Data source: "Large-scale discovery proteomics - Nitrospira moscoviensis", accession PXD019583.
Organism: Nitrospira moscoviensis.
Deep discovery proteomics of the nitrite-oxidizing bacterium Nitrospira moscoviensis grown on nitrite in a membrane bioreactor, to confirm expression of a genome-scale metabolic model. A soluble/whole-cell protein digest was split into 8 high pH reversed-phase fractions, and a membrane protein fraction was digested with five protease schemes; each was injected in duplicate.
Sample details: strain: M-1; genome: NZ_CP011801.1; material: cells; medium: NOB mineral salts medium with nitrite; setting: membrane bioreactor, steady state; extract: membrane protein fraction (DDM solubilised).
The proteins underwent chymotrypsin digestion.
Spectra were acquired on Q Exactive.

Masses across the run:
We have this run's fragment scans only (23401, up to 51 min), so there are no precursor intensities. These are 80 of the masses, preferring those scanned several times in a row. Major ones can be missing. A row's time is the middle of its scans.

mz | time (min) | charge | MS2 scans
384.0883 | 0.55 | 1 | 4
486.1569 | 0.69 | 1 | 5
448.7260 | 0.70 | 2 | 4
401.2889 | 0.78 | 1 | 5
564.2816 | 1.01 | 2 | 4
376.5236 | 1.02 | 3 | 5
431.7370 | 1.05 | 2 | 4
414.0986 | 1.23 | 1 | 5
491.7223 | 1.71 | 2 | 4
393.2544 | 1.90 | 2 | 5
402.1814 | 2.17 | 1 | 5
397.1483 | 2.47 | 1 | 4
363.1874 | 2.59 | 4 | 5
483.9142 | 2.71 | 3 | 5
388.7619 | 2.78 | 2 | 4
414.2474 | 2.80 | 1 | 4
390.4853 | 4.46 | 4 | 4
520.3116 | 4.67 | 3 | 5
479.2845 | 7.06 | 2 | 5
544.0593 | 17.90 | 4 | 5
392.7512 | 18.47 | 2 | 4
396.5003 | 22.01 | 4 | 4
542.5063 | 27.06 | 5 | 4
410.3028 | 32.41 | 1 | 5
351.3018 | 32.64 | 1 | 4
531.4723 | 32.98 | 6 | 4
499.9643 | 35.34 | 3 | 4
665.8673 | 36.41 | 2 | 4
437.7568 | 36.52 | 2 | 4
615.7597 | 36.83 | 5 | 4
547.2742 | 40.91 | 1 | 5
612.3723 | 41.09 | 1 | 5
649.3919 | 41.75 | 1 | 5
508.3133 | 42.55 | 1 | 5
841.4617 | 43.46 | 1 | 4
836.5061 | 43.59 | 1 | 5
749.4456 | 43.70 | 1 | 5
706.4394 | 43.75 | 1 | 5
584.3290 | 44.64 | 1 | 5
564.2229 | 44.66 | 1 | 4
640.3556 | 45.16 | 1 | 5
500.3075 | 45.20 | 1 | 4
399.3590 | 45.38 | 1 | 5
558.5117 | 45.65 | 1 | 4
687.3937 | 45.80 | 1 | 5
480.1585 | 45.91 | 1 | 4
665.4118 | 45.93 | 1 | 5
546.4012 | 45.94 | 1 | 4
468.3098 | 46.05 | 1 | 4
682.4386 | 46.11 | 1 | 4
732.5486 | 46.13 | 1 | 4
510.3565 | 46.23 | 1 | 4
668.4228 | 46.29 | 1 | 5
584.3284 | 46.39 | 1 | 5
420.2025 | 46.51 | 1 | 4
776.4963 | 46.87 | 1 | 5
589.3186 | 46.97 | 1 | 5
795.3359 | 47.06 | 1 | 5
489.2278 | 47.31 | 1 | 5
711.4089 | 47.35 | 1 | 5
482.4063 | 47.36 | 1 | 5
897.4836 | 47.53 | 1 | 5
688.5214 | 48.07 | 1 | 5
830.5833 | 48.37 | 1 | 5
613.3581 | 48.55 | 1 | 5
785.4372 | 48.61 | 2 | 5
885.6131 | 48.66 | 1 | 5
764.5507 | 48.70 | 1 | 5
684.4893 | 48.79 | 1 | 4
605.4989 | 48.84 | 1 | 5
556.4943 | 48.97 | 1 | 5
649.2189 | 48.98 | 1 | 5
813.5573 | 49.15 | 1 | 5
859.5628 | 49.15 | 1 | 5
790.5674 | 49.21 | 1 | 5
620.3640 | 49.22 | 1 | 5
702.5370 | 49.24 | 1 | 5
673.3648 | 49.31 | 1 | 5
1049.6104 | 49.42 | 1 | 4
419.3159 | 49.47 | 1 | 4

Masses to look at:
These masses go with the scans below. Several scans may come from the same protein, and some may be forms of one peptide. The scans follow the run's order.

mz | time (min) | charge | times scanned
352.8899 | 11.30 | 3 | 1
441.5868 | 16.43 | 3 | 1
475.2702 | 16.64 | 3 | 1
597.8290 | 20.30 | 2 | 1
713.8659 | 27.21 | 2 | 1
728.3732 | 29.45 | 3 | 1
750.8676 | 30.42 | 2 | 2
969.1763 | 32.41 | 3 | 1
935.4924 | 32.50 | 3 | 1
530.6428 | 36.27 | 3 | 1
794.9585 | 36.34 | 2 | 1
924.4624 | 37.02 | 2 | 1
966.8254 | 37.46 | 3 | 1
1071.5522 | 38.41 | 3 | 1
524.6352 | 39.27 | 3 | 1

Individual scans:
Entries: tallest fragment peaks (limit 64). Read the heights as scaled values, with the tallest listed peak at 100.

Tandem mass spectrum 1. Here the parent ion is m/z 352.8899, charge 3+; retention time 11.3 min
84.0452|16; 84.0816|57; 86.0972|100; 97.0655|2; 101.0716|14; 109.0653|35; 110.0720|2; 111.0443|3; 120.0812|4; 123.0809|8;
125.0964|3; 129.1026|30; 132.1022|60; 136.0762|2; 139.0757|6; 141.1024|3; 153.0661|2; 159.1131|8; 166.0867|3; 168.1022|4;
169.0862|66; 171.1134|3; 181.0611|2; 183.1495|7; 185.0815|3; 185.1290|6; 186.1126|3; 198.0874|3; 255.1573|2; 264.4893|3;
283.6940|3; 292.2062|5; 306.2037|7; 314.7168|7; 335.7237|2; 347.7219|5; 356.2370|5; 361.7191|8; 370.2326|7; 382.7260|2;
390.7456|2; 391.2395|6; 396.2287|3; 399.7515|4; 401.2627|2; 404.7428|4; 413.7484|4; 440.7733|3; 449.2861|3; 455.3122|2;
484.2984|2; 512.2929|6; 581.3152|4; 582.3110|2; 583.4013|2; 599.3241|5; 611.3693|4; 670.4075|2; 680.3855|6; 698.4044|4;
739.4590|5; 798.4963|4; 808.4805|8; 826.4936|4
Ranking:
  KVARGVQSVL 0.90
From: ATP synthase subunit beta (atpD, A0A0K2G7Z8)
Marked peaks:
ion	m/z
y1 +L	132.1022
b4	455.3122
b6++ +GV	306.2037
b7 +Q	739.4590
b7++	370.2326
b8 +S	826.4936
b8++	413.7484
b3-H2O++	141.1024
b7-NH3++	361.7191
b8-H2O	808.4805
b8-H2O++	404.7428
a8	798.4963
imm Q-NH3	84.0452
imm K-NH3	84.0816
imm L/I	86.0972
imm Q	101.0716

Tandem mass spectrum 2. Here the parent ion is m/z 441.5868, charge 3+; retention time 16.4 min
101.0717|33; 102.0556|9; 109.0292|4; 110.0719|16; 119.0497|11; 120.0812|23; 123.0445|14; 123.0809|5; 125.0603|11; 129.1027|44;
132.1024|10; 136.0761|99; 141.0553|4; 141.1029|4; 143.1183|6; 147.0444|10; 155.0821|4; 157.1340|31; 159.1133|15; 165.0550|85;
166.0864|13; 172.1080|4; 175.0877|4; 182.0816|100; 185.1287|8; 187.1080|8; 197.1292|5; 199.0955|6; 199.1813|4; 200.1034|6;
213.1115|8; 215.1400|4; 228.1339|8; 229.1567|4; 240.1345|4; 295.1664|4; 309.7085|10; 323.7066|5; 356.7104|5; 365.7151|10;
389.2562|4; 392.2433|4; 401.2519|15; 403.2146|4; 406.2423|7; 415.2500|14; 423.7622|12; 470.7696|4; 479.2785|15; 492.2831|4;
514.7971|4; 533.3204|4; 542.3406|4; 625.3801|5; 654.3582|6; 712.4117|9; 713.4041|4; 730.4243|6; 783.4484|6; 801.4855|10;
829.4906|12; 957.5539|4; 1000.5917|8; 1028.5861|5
Ranking:
  KRGSITSVQAIY 0.99
From: ATP synthase subunit beta (atpD, A0A0K2G7Z8)
Marked peaks:
ion	m/z
y1 +Y	182.0816
y2 +I	295.1664
b5	542.3406
b7 +TS	730.4243
b7++	365.7151
b8 +V	829.4906
b8++	415.2500
b9 +Q	957.5539
b9++	479.2785
b10 +A	1028.5861
b10++	514.7971
b6-H2O	625.3801
b7-H2O	712.4117
b7-H2O++	356.7104
b8-H2O++	406.2423
b9-NH3++	470.7696
a10	1000.5917
imm Q	101.0717
imm Y	136.0761

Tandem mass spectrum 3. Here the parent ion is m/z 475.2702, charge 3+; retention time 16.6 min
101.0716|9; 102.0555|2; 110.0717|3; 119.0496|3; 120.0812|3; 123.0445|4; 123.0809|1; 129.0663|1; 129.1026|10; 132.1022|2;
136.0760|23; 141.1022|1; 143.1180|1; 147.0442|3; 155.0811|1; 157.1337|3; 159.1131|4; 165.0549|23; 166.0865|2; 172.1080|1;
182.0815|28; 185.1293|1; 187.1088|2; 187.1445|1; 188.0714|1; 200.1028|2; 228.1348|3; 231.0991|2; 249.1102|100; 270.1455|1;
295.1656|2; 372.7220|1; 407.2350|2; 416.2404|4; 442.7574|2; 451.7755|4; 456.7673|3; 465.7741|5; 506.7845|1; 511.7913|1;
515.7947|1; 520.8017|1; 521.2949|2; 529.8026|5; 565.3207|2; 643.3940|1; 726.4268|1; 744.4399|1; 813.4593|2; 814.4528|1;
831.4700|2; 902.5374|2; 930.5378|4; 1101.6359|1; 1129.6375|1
Compared with scan 2, this peptide measures about 101.05 Da heavier. The peaks in common include that scan's y1 and y2. Shifted by that mass, divided by the ion's charge: scan 2's b5 to 643.3940 (b6 here), b7 to 831.4700 (b8 here), b7++ to 416.2404 (b8++ here), b8 to 930.5378 (b9 here), b8++ to 465.7741 (b9++ here).
Ranking:
  TKRGSITSVQAIY 0.99
From: ATP synthase subunit beta (atpD, A0A0K2G7Z8)
Marked peaks:
ion	m/z
y1 +Y	182.0815
y2 +I	295.1656
b6	643.3940
b7 +T	744.4399
b7++	372.7220
b8 +S	831.4700
b8++	416.2404
b9 +V	930.5378
b9++	465.7741
b10++ +Q	529.8026
b11 +A	1129.6375
b11++	565.3207
b7-H2O	726.4268
b8-H2O	813.4593
b8-H2O++	407.2350
b9-H2O++	456.7673
b10-H2O++	520.8017
a11	1101.6359
imm Q	101.0716
imm Y	136.0760

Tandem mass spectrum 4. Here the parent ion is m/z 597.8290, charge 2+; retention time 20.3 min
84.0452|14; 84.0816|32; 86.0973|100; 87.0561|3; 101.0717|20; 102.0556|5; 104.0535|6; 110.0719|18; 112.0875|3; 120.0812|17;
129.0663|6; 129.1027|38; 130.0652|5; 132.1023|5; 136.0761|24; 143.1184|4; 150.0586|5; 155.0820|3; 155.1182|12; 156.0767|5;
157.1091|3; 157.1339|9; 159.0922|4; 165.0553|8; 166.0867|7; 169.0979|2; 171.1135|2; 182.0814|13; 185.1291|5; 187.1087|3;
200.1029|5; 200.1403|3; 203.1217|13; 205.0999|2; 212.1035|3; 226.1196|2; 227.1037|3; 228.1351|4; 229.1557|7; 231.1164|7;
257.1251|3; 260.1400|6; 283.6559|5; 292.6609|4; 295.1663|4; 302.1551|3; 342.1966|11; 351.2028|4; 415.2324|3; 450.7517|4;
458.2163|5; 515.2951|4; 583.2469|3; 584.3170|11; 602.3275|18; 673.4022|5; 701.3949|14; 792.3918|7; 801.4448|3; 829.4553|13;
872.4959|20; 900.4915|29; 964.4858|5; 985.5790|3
Against scan 2, this peptide measures about 128.10 Da lighter. Recurring here: that scan's y1 and y2. Moved by the same mass, divided by the ion's charge: that scan's b7 to 602.3275 (b6 here), b8 to 701.3949 (b7 here), b8++ to 351.2028 (b7++ here), b9 to 829.4553 (b8 here), b9++ to 415.2324 (b8++ here).
Ranking:
  RGSITSVQAIY 0.99
From: ATP synthase subunit beta (atpD, A0A0K2G7Z8)
Marked peaks:
ion	m/z
y1 +Y	182.0814
y2 +I	295.1663
b5	515.2951
b6 +S	602.3275
b7 +V	701.3949
b7++	351.2028
b8 +Q	829.4553
b8++	415.2324
b9 +A	900.4915
b9++	450.7517
b6-H2O	584.3170
b6-H2O++	292.6609
b7-H2O++	342.1966
a7	673.4022
a9	872.4959
AI-CO internal	157.1339
SV-H2O internal	169.0979
AI internal	185.1291
SV internal	187.1087
QA internal	200.1029
VQ-CO internal	200.1403
VQ internal	228.1351
imm Q-NH3	84.0452
imm L/I	86.0973
imm Q	101.0717
imm R-NH3	112.0875
imm Y	136.0761

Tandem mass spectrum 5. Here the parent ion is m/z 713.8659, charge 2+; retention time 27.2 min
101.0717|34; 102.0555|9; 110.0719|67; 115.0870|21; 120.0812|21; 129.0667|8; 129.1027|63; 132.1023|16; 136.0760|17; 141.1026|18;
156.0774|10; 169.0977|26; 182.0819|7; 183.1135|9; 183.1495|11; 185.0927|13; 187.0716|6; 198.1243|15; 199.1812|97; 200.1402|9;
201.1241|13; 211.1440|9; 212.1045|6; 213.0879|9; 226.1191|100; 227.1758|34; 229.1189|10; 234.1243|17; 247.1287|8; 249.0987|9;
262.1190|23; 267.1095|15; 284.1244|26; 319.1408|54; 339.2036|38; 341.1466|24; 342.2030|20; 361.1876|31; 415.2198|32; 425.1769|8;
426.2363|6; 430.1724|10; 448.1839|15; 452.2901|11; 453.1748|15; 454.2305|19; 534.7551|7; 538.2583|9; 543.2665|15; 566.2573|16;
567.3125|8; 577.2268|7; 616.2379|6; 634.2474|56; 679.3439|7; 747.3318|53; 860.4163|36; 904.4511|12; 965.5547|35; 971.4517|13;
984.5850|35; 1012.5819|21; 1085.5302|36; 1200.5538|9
Ranking:
  ILDPQIIGEEHY 0.99
From: ATP synthase subunit beta (atpD, A0A0K2G7Z8)
Marked peaks:
ion	m/z
y1 +Y	182.0819
y2 +H	319.1408
y3 +E	448.1839
y4 +E	577.2268
y5 +G	634.2474
y6 +I	747.3318
y7 +I	860.4163
y9 +PQ	1085.5302
y9++	543.2665
y10 +D	1200.5538
b2 +IL	227.1758
b3 +D	342.2030
b5 +PQ	567.3125
y3-H2O	430.1724
y5-H2O	616.2379
y8-NH3	971.4517
y9-NH3++	534.7551
a2	199.1812
PQI internal	339.2036
DPQ internal	341.1466
PQII internal	452.2901
GEEH internal	453.1748
LDPQ internal	454.2305
imm Q	101.0717
imm E	102.0555
imm H	110.0719
imm Y	136.0760

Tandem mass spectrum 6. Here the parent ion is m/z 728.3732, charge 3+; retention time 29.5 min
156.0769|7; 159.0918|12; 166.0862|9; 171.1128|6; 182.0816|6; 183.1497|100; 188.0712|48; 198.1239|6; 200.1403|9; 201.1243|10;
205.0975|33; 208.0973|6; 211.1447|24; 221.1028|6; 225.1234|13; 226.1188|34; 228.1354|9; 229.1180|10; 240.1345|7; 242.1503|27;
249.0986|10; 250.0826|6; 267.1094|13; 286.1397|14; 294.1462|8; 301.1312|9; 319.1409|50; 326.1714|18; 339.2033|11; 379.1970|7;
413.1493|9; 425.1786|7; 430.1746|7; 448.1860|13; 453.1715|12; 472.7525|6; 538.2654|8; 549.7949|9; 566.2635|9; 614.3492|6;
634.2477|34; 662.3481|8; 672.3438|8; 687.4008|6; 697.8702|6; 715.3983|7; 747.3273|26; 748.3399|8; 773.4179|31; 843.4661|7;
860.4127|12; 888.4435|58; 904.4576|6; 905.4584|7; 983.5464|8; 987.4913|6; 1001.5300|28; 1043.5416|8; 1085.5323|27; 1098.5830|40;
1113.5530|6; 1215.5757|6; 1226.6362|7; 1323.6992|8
Against scan 5, this peptide measures about 756.38 Da heavier. Recurring here: that scan's y1, y2, y3, y5, y6, y7 and y9. Shifted by that mass: scan 5's b2 to 983.5464 (b9 here), b3 to 1098.5830 (b10 here), b5 to 1323.6992 (b12 here).
Ranking:
  PLDSTSRILDPQIIGEEHY 0.99
From: ATP synthase subunit beta (atpD, A0A0K2G7Z8)
Marked peaks:
ion	m/z
y1 +Y	182.0816
y2 +H	319.1409
y3 +E	448.1860
y5 +GE	634.2477
y6 +I	747.3273
y7 +I	860.4127
y9 +PQ	1085.5323
y18++	1043.5416
b2 +PL	211.1447
b3 +D	326.1714
b7++	379.1970
b9 +IL	983.5464
b10 +D	1098.5830
b10++	549.7949
b12 +PQ	1323.6992
b12++	662.3481
b18++	1001.5300
y2-H2O	301.1312
y3-H2O	430.1746
a2	183.1497
IG internal	171.1128
PQ-CO internal	198.1239
LD-CO internal	201.1243
PQ internal	226.1188
LD internal	229.1180
QI internal	242.1503
EH-H2O internal	249.0986
EH internal	267.1094
PQI internal	339.2033
GEEH internal	453.1715

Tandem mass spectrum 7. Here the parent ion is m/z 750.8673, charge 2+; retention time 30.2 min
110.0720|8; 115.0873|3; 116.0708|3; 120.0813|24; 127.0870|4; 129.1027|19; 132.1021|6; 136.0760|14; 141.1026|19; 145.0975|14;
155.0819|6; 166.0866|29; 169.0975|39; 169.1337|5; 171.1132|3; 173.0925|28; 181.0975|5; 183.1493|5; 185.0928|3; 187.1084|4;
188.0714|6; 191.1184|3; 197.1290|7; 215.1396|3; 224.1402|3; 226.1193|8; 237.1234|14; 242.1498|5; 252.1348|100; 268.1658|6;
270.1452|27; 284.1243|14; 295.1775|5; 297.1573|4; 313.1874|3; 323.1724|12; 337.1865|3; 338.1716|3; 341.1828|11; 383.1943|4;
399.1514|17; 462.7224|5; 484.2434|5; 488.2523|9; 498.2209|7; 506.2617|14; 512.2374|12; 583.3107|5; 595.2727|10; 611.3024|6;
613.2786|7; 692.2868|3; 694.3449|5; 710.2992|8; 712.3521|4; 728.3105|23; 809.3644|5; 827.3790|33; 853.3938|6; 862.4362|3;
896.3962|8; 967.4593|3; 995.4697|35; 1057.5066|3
Ranking:
  VPADDLTDPAPATAF 0.99
From: ATP synthase subunit beta (atpD, A0A0K2G7Z8)
Marked peaks:
ion	m/z
y1 +F	166.0866
y2 +A	237.1234
y3 +T	338.1716
y5 +PA	506.2617
b2 +VP	197.1290
b3 +A	268.1658
b4 +D	383.1943
b5 +D	498.2209
b6 +L	611.3024
b7 +T	712.3521
b8 +D	827.3790
b10 +PA	995.4697
y5-H2O	488.2523
b7-H2O	694.3449
b8-H2O	809.3644
a2	169.1337
a6	583.3107
PAT-H2O internal	252.1348
PAT internal	270.1452
PAD internal	284.1243
PAPA internal	337.1865
APAT internal	341.1828
PADD internal	399.1514
PADDL internal	512.2374
imm F	120.0813

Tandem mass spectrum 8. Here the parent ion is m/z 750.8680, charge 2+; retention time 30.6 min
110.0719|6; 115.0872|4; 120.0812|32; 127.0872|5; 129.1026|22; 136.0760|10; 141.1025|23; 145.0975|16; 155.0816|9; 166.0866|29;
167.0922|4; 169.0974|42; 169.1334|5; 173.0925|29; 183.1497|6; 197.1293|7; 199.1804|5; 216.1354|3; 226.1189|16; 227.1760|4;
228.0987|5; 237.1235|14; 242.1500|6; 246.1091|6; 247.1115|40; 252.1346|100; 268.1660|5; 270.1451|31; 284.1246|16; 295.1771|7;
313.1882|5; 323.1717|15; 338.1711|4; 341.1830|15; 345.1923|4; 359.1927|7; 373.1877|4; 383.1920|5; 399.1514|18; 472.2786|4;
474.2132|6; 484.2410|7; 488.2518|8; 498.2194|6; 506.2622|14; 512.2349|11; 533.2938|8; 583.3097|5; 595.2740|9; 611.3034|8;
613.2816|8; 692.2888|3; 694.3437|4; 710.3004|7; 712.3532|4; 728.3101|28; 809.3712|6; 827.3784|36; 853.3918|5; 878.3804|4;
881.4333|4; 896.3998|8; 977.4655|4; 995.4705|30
Same precursor as scan 7 and at about the same time. Recurring here: scan 7's b6, b7, b8, b10, y1, y2, y3 and y5.
Ranking:
  VPADDLTDPAPATAF 0.99
From: ATP synthase subunit beta (atpD, A0A0K2G7Z8)
Marked peaks:
ion	m/z
y1 +F	166.0866
y2 +A	237.1235
y3 +T	338.1711
y5 +PA	506.2622
b2 +VP	197.1293
b3 +A	268.1660
b4 +D	383.1920
b5 +D	498.2194
b6 +L	611.3034
b7 +T	712.3532
b8 +D	827.3784
b10 +PA	995.4705
y5-H2O	488.2518
b7-H2O	694.3437
b8-H2O	809.3712
b10-H2O	977.4655
a2	169.1334
a6	583.3097
PAT-H2O internal	252.1346
PAT internal	270.1451
PAD internal	284.1246
APAT internal	341.1830
PADD internal	399.1514
PADDL internal	512.2349
PADDLT internal	613.2816
imm F	120.0812
y1 M+1	167.0922

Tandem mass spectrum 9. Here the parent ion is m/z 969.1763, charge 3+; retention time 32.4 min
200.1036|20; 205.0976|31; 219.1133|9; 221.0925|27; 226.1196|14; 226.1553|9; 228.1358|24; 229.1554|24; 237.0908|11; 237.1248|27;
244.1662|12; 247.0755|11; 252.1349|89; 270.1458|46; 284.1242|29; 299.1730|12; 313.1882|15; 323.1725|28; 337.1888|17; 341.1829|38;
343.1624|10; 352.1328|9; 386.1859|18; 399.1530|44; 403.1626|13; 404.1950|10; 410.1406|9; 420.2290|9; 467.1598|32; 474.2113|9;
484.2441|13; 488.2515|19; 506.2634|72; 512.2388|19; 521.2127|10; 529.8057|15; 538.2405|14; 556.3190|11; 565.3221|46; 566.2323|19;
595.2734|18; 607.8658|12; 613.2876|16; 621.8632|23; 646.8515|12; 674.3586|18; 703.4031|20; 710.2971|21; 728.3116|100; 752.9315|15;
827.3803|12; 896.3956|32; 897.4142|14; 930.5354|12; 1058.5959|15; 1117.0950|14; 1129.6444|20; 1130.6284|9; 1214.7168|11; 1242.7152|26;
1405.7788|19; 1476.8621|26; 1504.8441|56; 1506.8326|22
Against scan 3, the neutral mass is about 1481.72 Da heavier. The peaks in common include scan 3's b9, b10++, b11 and b11++.
Ranking:
  TKRGSITSVQAIYVPADDLTDPAPATAF 0.90
From: ATP synthase subunit beta (atpD, A0A0K2G7Z8)
Marked peaks:
ion	m/z
y2 +AF	237.1248
y5 +PAT	506.2634
y7 +PA	674.3586
b9	930.5354
b10 +Q	1058.5959
b10++	529.8057
b11 +A	1129.6444
b11++	565.3221
b12 +I	1242.7152
b12++	621.8632
b13 +Y	1405.7788
b13++	703.4031
b14 +V	1504.8441
b14++	752.9315
y2-H2O	219.1133
y5-H2O	488.2515
b6-H2O++	313.1882
b11-H2O++	556.3190
a14	1476.8621
PAT-H2O internal	252.1349
PAT internal	270.1458
PAD internal	284.1242
VQA internal	299.1730
PAPA internal	337.1888
APAT internal	341.1829
PADD internal	399.1530
PADDL internal	512.2388
PADDLT internal	613.2876

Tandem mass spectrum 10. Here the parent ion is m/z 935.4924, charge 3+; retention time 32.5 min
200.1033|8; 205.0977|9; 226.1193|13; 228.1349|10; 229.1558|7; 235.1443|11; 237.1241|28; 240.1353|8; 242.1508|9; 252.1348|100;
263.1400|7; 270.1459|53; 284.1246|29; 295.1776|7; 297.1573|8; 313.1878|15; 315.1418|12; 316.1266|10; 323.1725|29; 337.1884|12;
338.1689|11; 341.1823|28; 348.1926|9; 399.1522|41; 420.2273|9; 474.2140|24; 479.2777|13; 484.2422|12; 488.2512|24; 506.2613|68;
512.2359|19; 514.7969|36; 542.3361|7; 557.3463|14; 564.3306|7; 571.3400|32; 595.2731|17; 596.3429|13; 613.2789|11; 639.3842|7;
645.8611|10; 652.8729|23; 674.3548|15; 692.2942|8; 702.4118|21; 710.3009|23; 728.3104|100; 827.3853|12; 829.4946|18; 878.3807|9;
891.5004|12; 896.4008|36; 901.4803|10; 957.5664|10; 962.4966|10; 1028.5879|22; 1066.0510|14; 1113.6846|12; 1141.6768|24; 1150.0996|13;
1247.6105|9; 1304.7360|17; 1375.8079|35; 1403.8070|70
Compared with scan 9, the neutral mass is about 101.05 Da lighter. Shared peaks include scan 9's y2, y5 and y7. Moved by the same mass, divided by the ion's charge: scan 9's b9 to 829.4946 (b8 here), b10++ to 479.2777 (b9++ here), b11 to 1028.5879 (b10 here), b11++ to 514.7969 (b10++ here), b12 to 1141.6768 (b11 here).
Ranking:
  KRGSITSVQAIYVPADDLTDPAPATAF 0.90
From: ATP synthase subunit beta (atpD, A0A0K2G7Z8)
Marked peaks:
ion	m/z
y2 +AF	237.1241
y3 +T	338.1689
y5 +PA	506.2613
y7 +PA	674.3548
b5	542.3361
b8 +TSV	829.4946
b9++ +Q	479.2777
b10 +A	1028.5879
b10++	514.7969
b11 +I	1141.6768
b11++	571.3400
b12 +Y	1304.7360
b12++	652.8729
b13 +V	1403.8070
b13++	702.4118
b17++	901.4803
b20++ +LTD	1066.0510
b22++ +PA	1150.0996
y5-H2O	488.2512
b6-H2O++	313.1878
a11	1113.6846
a13	1375.8079
APA internal	240.1353
PAT-H2O internal	252.1348
PAT internal	270.1459
PAD internal	284.1246
PAPA internal	337.1884
APAT internal	341.1823
AIY internal	348.1926
PADD internal	399.1522
PADDL internal	512.2359

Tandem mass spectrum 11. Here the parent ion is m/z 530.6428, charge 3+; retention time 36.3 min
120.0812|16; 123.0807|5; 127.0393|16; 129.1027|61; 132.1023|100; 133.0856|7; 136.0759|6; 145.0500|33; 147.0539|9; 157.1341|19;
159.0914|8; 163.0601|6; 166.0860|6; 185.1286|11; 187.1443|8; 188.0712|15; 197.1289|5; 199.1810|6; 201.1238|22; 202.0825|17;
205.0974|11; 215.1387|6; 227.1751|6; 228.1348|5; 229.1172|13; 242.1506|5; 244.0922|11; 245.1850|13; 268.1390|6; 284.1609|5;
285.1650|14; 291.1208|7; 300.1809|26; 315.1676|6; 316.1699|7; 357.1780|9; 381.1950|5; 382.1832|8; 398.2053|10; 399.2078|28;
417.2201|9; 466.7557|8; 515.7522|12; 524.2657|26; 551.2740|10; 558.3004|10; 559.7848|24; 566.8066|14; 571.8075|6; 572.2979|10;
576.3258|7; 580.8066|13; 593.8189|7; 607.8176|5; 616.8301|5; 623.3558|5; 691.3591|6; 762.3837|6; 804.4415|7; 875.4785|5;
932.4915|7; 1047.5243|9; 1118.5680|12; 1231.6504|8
Ranking:
  QRYKDLQDIIAIL isolated at M+1 0.99
From: ATP synthase subunit beta (atpD, A0A0K2G7Z8)
Marked peaks:
ion	m/z
y1 +L	132.1023
y2 +I	245.1850
b2 +QR	285.1650
b4 +YK	576.3258
b5 +D	691.3591
b6 +L	804.4415
b7 +Q	932.4915
b7++	466.7557
b8 +D	1047.5243
b8++	524.2657
b9++ +I	580.8066
y2-H2O	227.1751
b2-NH3	268.1390
b8-NH3++	515.7522
b9-H2O++	571.8075
b9-NH3++	572.2979
DLQ internal	357.1780
imm Y	136.0759

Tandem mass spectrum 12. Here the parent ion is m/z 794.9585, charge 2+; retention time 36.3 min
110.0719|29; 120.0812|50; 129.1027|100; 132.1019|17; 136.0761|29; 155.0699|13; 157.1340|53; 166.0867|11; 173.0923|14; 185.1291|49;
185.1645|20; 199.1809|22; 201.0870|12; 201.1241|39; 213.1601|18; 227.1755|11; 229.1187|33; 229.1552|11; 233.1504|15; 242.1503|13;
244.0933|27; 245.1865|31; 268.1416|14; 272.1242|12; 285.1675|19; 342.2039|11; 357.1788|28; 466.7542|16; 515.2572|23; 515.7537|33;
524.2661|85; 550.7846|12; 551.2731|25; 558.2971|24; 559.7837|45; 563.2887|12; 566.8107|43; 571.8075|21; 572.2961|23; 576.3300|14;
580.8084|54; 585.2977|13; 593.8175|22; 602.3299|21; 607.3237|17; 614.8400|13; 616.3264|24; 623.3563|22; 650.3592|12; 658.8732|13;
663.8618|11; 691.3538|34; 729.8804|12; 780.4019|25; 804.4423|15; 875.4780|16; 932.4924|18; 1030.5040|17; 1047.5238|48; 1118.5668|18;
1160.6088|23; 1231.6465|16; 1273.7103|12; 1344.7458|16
Ranking:
  QRYKDLQDIIAIL 0.90
  QRYKDLQDIAIIL 0.05
The peaks leave doubt about the order of one residue pair.
From: ATP synthase subunit beta (atpD, A0A0K2G7Z8)
Marked peaks for the first candidate:
ion	m/z
y1 +L	132.1019
y2 +I	245.1865
b2 +QR	285.1675
b4 +YK	576.3300
b5 +D	691.3538
b6 +L	804.4423
b7 +Q	932.4924
b7++	466.7542
b8 +D	1047.5238
b8++	524.2661
b9 +I	1160.6088
b9++	580.8084
b11 +IA	1344.7458
y2-H2O	227.1755
b2-NH3	268.1416
b8-NH3	1030.5040
b8-H2O++	515.2572
b8-NH3++	515.7537
b9-H2O++	571.8075
b9-NH3++	572.2961
b11-H2O++	663.8618
DII internal	342.2039
DLQ internal	357.1788
imm Y	136.0761

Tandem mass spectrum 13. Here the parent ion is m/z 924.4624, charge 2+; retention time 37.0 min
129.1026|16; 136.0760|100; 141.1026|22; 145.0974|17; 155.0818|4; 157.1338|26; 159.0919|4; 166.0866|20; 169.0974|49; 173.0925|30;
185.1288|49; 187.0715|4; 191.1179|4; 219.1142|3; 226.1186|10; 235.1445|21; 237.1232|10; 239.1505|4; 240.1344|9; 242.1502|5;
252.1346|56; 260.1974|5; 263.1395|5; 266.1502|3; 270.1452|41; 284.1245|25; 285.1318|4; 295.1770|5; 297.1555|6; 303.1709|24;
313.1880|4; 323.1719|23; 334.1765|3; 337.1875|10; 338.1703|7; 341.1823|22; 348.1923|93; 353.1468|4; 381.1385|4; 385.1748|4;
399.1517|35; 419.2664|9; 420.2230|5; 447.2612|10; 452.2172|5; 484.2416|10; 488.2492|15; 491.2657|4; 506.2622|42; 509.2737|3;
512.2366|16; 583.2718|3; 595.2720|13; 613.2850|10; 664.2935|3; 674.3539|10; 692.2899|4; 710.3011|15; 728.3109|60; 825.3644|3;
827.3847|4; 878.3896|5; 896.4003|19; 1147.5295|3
Compared with scan 8, the neutral mass is about 347.19 Da heavier. The peaks in common include scan 8's y1, y2, y3 and y5.
Ranking:
  AIYVPADDLTDPAPATAF 0.90
From: ATP synthase subunit beta (atpD, A0A0K2G7Z8)
Marked peaks:
ion	m/z
y1 +F	166.0866
y2 +A	237.1232
y3 +T	338.1703
y5 +PA	506.2622
y7 +PA	674.3539
b2 +AI	185.1288
b3 +Y	348.1923
b4 +V	447.2612
y2-H2O	219.1142
y5-H2O	488.2492
a2	157.1338
a4	419.2664
APA internal	240.1344
PAT-H2O internal	252.1346
PAP internal	266.1502
PAT internal	270.1452
PAD internal	284.1245
PAPA internal	337.1875
APAT internal	341.1823
TDPA internal	385.1748
PADD internal	399.1517
PAPATA internal	509.2737
PADDL internal	512.2366
PADDLT internal	613.2850
imm Y	136.0760

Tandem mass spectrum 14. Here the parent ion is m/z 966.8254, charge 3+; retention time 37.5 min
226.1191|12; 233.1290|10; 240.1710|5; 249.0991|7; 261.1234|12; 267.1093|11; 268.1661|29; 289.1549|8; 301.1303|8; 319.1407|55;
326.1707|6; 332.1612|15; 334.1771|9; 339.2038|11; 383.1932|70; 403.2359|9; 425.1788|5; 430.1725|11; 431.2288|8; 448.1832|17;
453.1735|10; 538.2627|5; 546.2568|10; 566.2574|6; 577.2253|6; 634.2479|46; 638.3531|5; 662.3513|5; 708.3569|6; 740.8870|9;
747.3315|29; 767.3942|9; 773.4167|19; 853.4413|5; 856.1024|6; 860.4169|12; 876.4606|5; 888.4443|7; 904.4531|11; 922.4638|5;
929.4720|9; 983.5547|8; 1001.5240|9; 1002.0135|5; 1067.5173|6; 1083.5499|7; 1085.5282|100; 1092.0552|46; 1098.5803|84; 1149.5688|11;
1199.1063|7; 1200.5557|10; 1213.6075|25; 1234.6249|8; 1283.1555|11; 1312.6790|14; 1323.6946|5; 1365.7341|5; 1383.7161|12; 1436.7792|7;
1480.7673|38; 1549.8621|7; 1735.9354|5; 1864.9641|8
Against scan 6, this peptide measures about 715.36 Da heavier. The peaks in common include scan 6's y2, y3, y5, y6, y7 and y9.
Ranking:
  GIYPAVDPLDSTSRILDPQIIGEEHY 0.99
From: ATP synthase subunit beta (atpD, A0A0K2G7Z8)
Marked peaks:
ion	m/z
y2 +HY	319.1407
y3 +E	448.1832
y4 +E	577.2253
y5 +G	634.2479
y6 +I	747.3315
y7 +I	860.4169
y9 +PQ	1085.5282
y10 +D	1200.5557
y16++	929.4720
y19++ +PLD	1092.0552
y20++ +D	1149.5688
y21++ +V	1199.1063
y22++ +A	1234.6249
y23++ +P	1283.1555
b3 +GIY	334.1771
b4 +P	431.2288
y2-H2O	301.1303
y3-H2O	430.1725
y9-H2O	1067.5173
y19-NH3++	1083.5499
a4	403.2359
PQ internal	226.1191
YP-CO internal	233.1290
EH-H2O internal	249.0991
YP internal	261.1234
EH internal	267.1093
PAV internal	268.1661
DPL internal	326.1707
YPA internal	332.1612
PQI internal	339.2038
PAVD internal	383.1932
GEEH internal	453.1735
PQIIGE internal	638.3531

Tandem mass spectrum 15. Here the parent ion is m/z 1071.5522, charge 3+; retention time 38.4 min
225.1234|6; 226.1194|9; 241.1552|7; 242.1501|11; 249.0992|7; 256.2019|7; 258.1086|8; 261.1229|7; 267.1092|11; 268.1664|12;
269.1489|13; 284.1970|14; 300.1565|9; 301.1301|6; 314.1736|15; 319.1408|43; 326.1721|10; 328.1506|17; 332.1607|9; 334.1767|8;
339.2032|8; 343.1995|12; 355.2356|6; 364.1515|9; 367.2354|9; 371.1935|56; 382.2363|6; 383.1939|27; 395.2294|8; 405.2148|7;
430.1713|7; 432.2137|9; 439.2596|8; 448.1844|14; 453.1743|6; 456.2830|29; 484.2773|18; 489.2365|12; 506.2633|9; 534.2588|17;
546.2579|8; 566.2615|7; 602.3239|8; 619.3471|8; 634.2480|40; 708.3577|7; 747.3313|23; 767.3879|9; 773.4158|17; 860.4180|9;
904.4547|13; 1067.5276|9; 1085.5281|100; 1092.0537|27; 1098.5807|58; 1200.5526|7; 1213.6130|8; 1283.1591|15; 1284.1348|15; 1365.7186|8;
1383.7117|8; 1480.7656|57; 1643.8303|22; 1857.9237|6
Ranking:
  AELGIYPAVDPLDSTSRILDPQIIGEEHY isolated at M+1 0.90
From: ATP synthase subunit beta (atpD, A0A0K2G7Z8)
Marked peaks:
ion	m/z
y2 +HY	319.1408
y3 +E	448.1844
y5 +GE	634.2480
y6 +I	747.3313
y7 +I	860.4180
y9 +PQ	1085.5281
y10 +D	1200.5526
y16	1857.9237
y19++ +PLD	1092.0537
y23++	1283.1591
b3 +AEL	314.1736
b4 +G	371.1935
b5 +I	484.2773
y2-H2O	301.1301
y3-H2O	430.1713
y9-H2O	1067.5276
y9-H2O++	534.2588
a4	343.1995
a5	456.2830
PQ internal	226.1194
QI internal	242.1501
EH-H2O internal	249.0992
YP internal	261.1229
EH internal	267.1092
PAV internal	268.1664
LGI internal	284.1970
ELG internal	300.1565
DPL internal	326.1721
YPA internal	332.1607
GIY internal	334.1767
PQI internal	339.2032
QII internal	355.2356
PAVD internal	383.1939
ILDP internal	439.2596
GEEH internal	453.1743

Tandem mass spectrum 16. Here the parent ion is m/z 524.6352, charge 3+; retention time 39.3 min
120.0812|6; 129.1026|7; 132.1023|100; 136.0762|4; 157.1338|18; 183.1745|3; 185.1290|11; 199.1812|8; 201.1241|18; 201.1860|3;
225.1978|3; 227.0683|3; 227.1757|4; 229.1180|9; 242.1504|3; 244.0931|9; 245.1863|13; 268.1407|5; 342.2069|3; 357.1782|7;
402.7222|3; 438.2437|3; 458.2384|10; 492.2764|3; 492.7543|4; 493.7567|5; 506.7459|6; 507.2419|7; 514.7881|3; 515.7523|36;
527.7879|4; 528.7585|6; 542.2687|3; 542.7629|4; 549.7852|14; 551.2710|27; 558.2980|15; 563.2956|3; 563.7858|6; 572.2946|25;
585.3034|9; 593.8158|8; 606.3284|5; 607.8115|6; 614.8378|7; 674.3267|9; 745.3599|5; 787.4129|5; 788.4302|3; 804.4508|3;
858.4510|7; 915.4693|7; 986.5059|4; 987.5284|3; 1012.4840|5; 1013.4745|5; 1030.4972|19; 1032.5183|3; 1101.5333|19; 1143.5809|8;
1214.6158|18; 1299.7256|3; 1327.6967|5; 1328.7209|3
Compared with scan 12, this peptide measures about 17.02 Da lighter. Shared peaks include scan 12's y1 and y2. Shifted by that mass, divided by the ion's charge: scan 12's b2 to 268.1407, b5 to 674.3267, b6 to 787.4129, b7 to 915.4693, b7++ to 458.2384.
Ranking:
  (pyro)-QRYKDLQDIIAIL 0.95
From: ATP synthase subunit beta (atpD, A0A0K2G7Z8)
Marked peaks:
ion	m/z
y1 +L	132.1023
y2 +I	245.1863
b2 +(pyro)-QR	268.1407
b5 +YKD	674.3267
b6 +L	787.4129
b7 +Q	915.4693
b7++	458.2384
b8 +D	1030.4972
b8++	515.7523
b9 +I	1143.5809
b9++	572.2946
b11 +IA	1327.6967
y2-H2O	227.1757
b4-NH3	542.2687
b8-H2O	1012.4840
b8-NH3	1013.4745
b8-H2O++	506.7459
b8-NH3++	507.2419
b9-NH3++	563.7858
IA-CO internal	157.1338
IA internal	185.1290
DL-CO internal	201.1241
DL internal	229.1180
LQ internal	242.1504
QD internal	244.0931
DLQ internal	357.1782
RYKD internal	563.2956
imm Y	136.0762

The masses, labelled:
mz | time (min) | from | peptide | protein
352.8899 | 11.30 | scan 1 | KVARGVQSVL | atpD
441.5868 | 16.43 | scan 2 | KRGSITSVQAIY | atpD
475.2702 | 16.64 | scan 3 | TKRGSITSVQAIY | atpD
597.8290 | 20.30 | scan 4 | RGSITSVQAIY | atpD
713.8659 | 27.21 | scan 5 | ILDPQIIGEEHY | atpD
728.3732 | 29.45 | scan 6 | PLDSTSRILDPQIIGEEHY | atpD
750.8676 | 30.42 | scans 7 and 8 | VPADDLTDPAPATAF | atpD
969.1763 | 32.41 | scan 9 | TKRGSITSVQAIYVPADDLTDPAPATAF | atpD
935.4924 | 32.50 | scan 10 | KRGSITSVQAIYVPADDLTDPAPATAF | atpD
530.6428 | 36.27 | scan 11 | QRYKDLQDIIAIL isolated at M+1 | atpD
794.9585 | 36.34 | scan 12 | QRYKDLQDIIAIL | atpD
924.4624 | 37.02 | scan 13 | AIYVPADDLTDPAPATAF | atpD
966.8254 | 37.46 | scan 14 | GIYPAVDPLDSTSRILDPQIIGEEHY | atpD
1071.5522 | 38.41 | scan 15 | AELGIYPAVDPLDSTSRILDPQIIGEEHY isolated at M+1 | atpD
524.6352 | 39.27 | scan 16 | (pyro)-QRYKDLQDIIAIL | atpD

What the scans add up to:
- Scans 1, 2, 3, 4, 5, 6, 7, 8, 9, 10, 11, 12, 13, 14, 15 and 16: 13 peptides of ATP synthase subunit beta (atpD, A0A0K2G7Z8). These scans cover residues 302-329 and 343-394 of its 480 residues.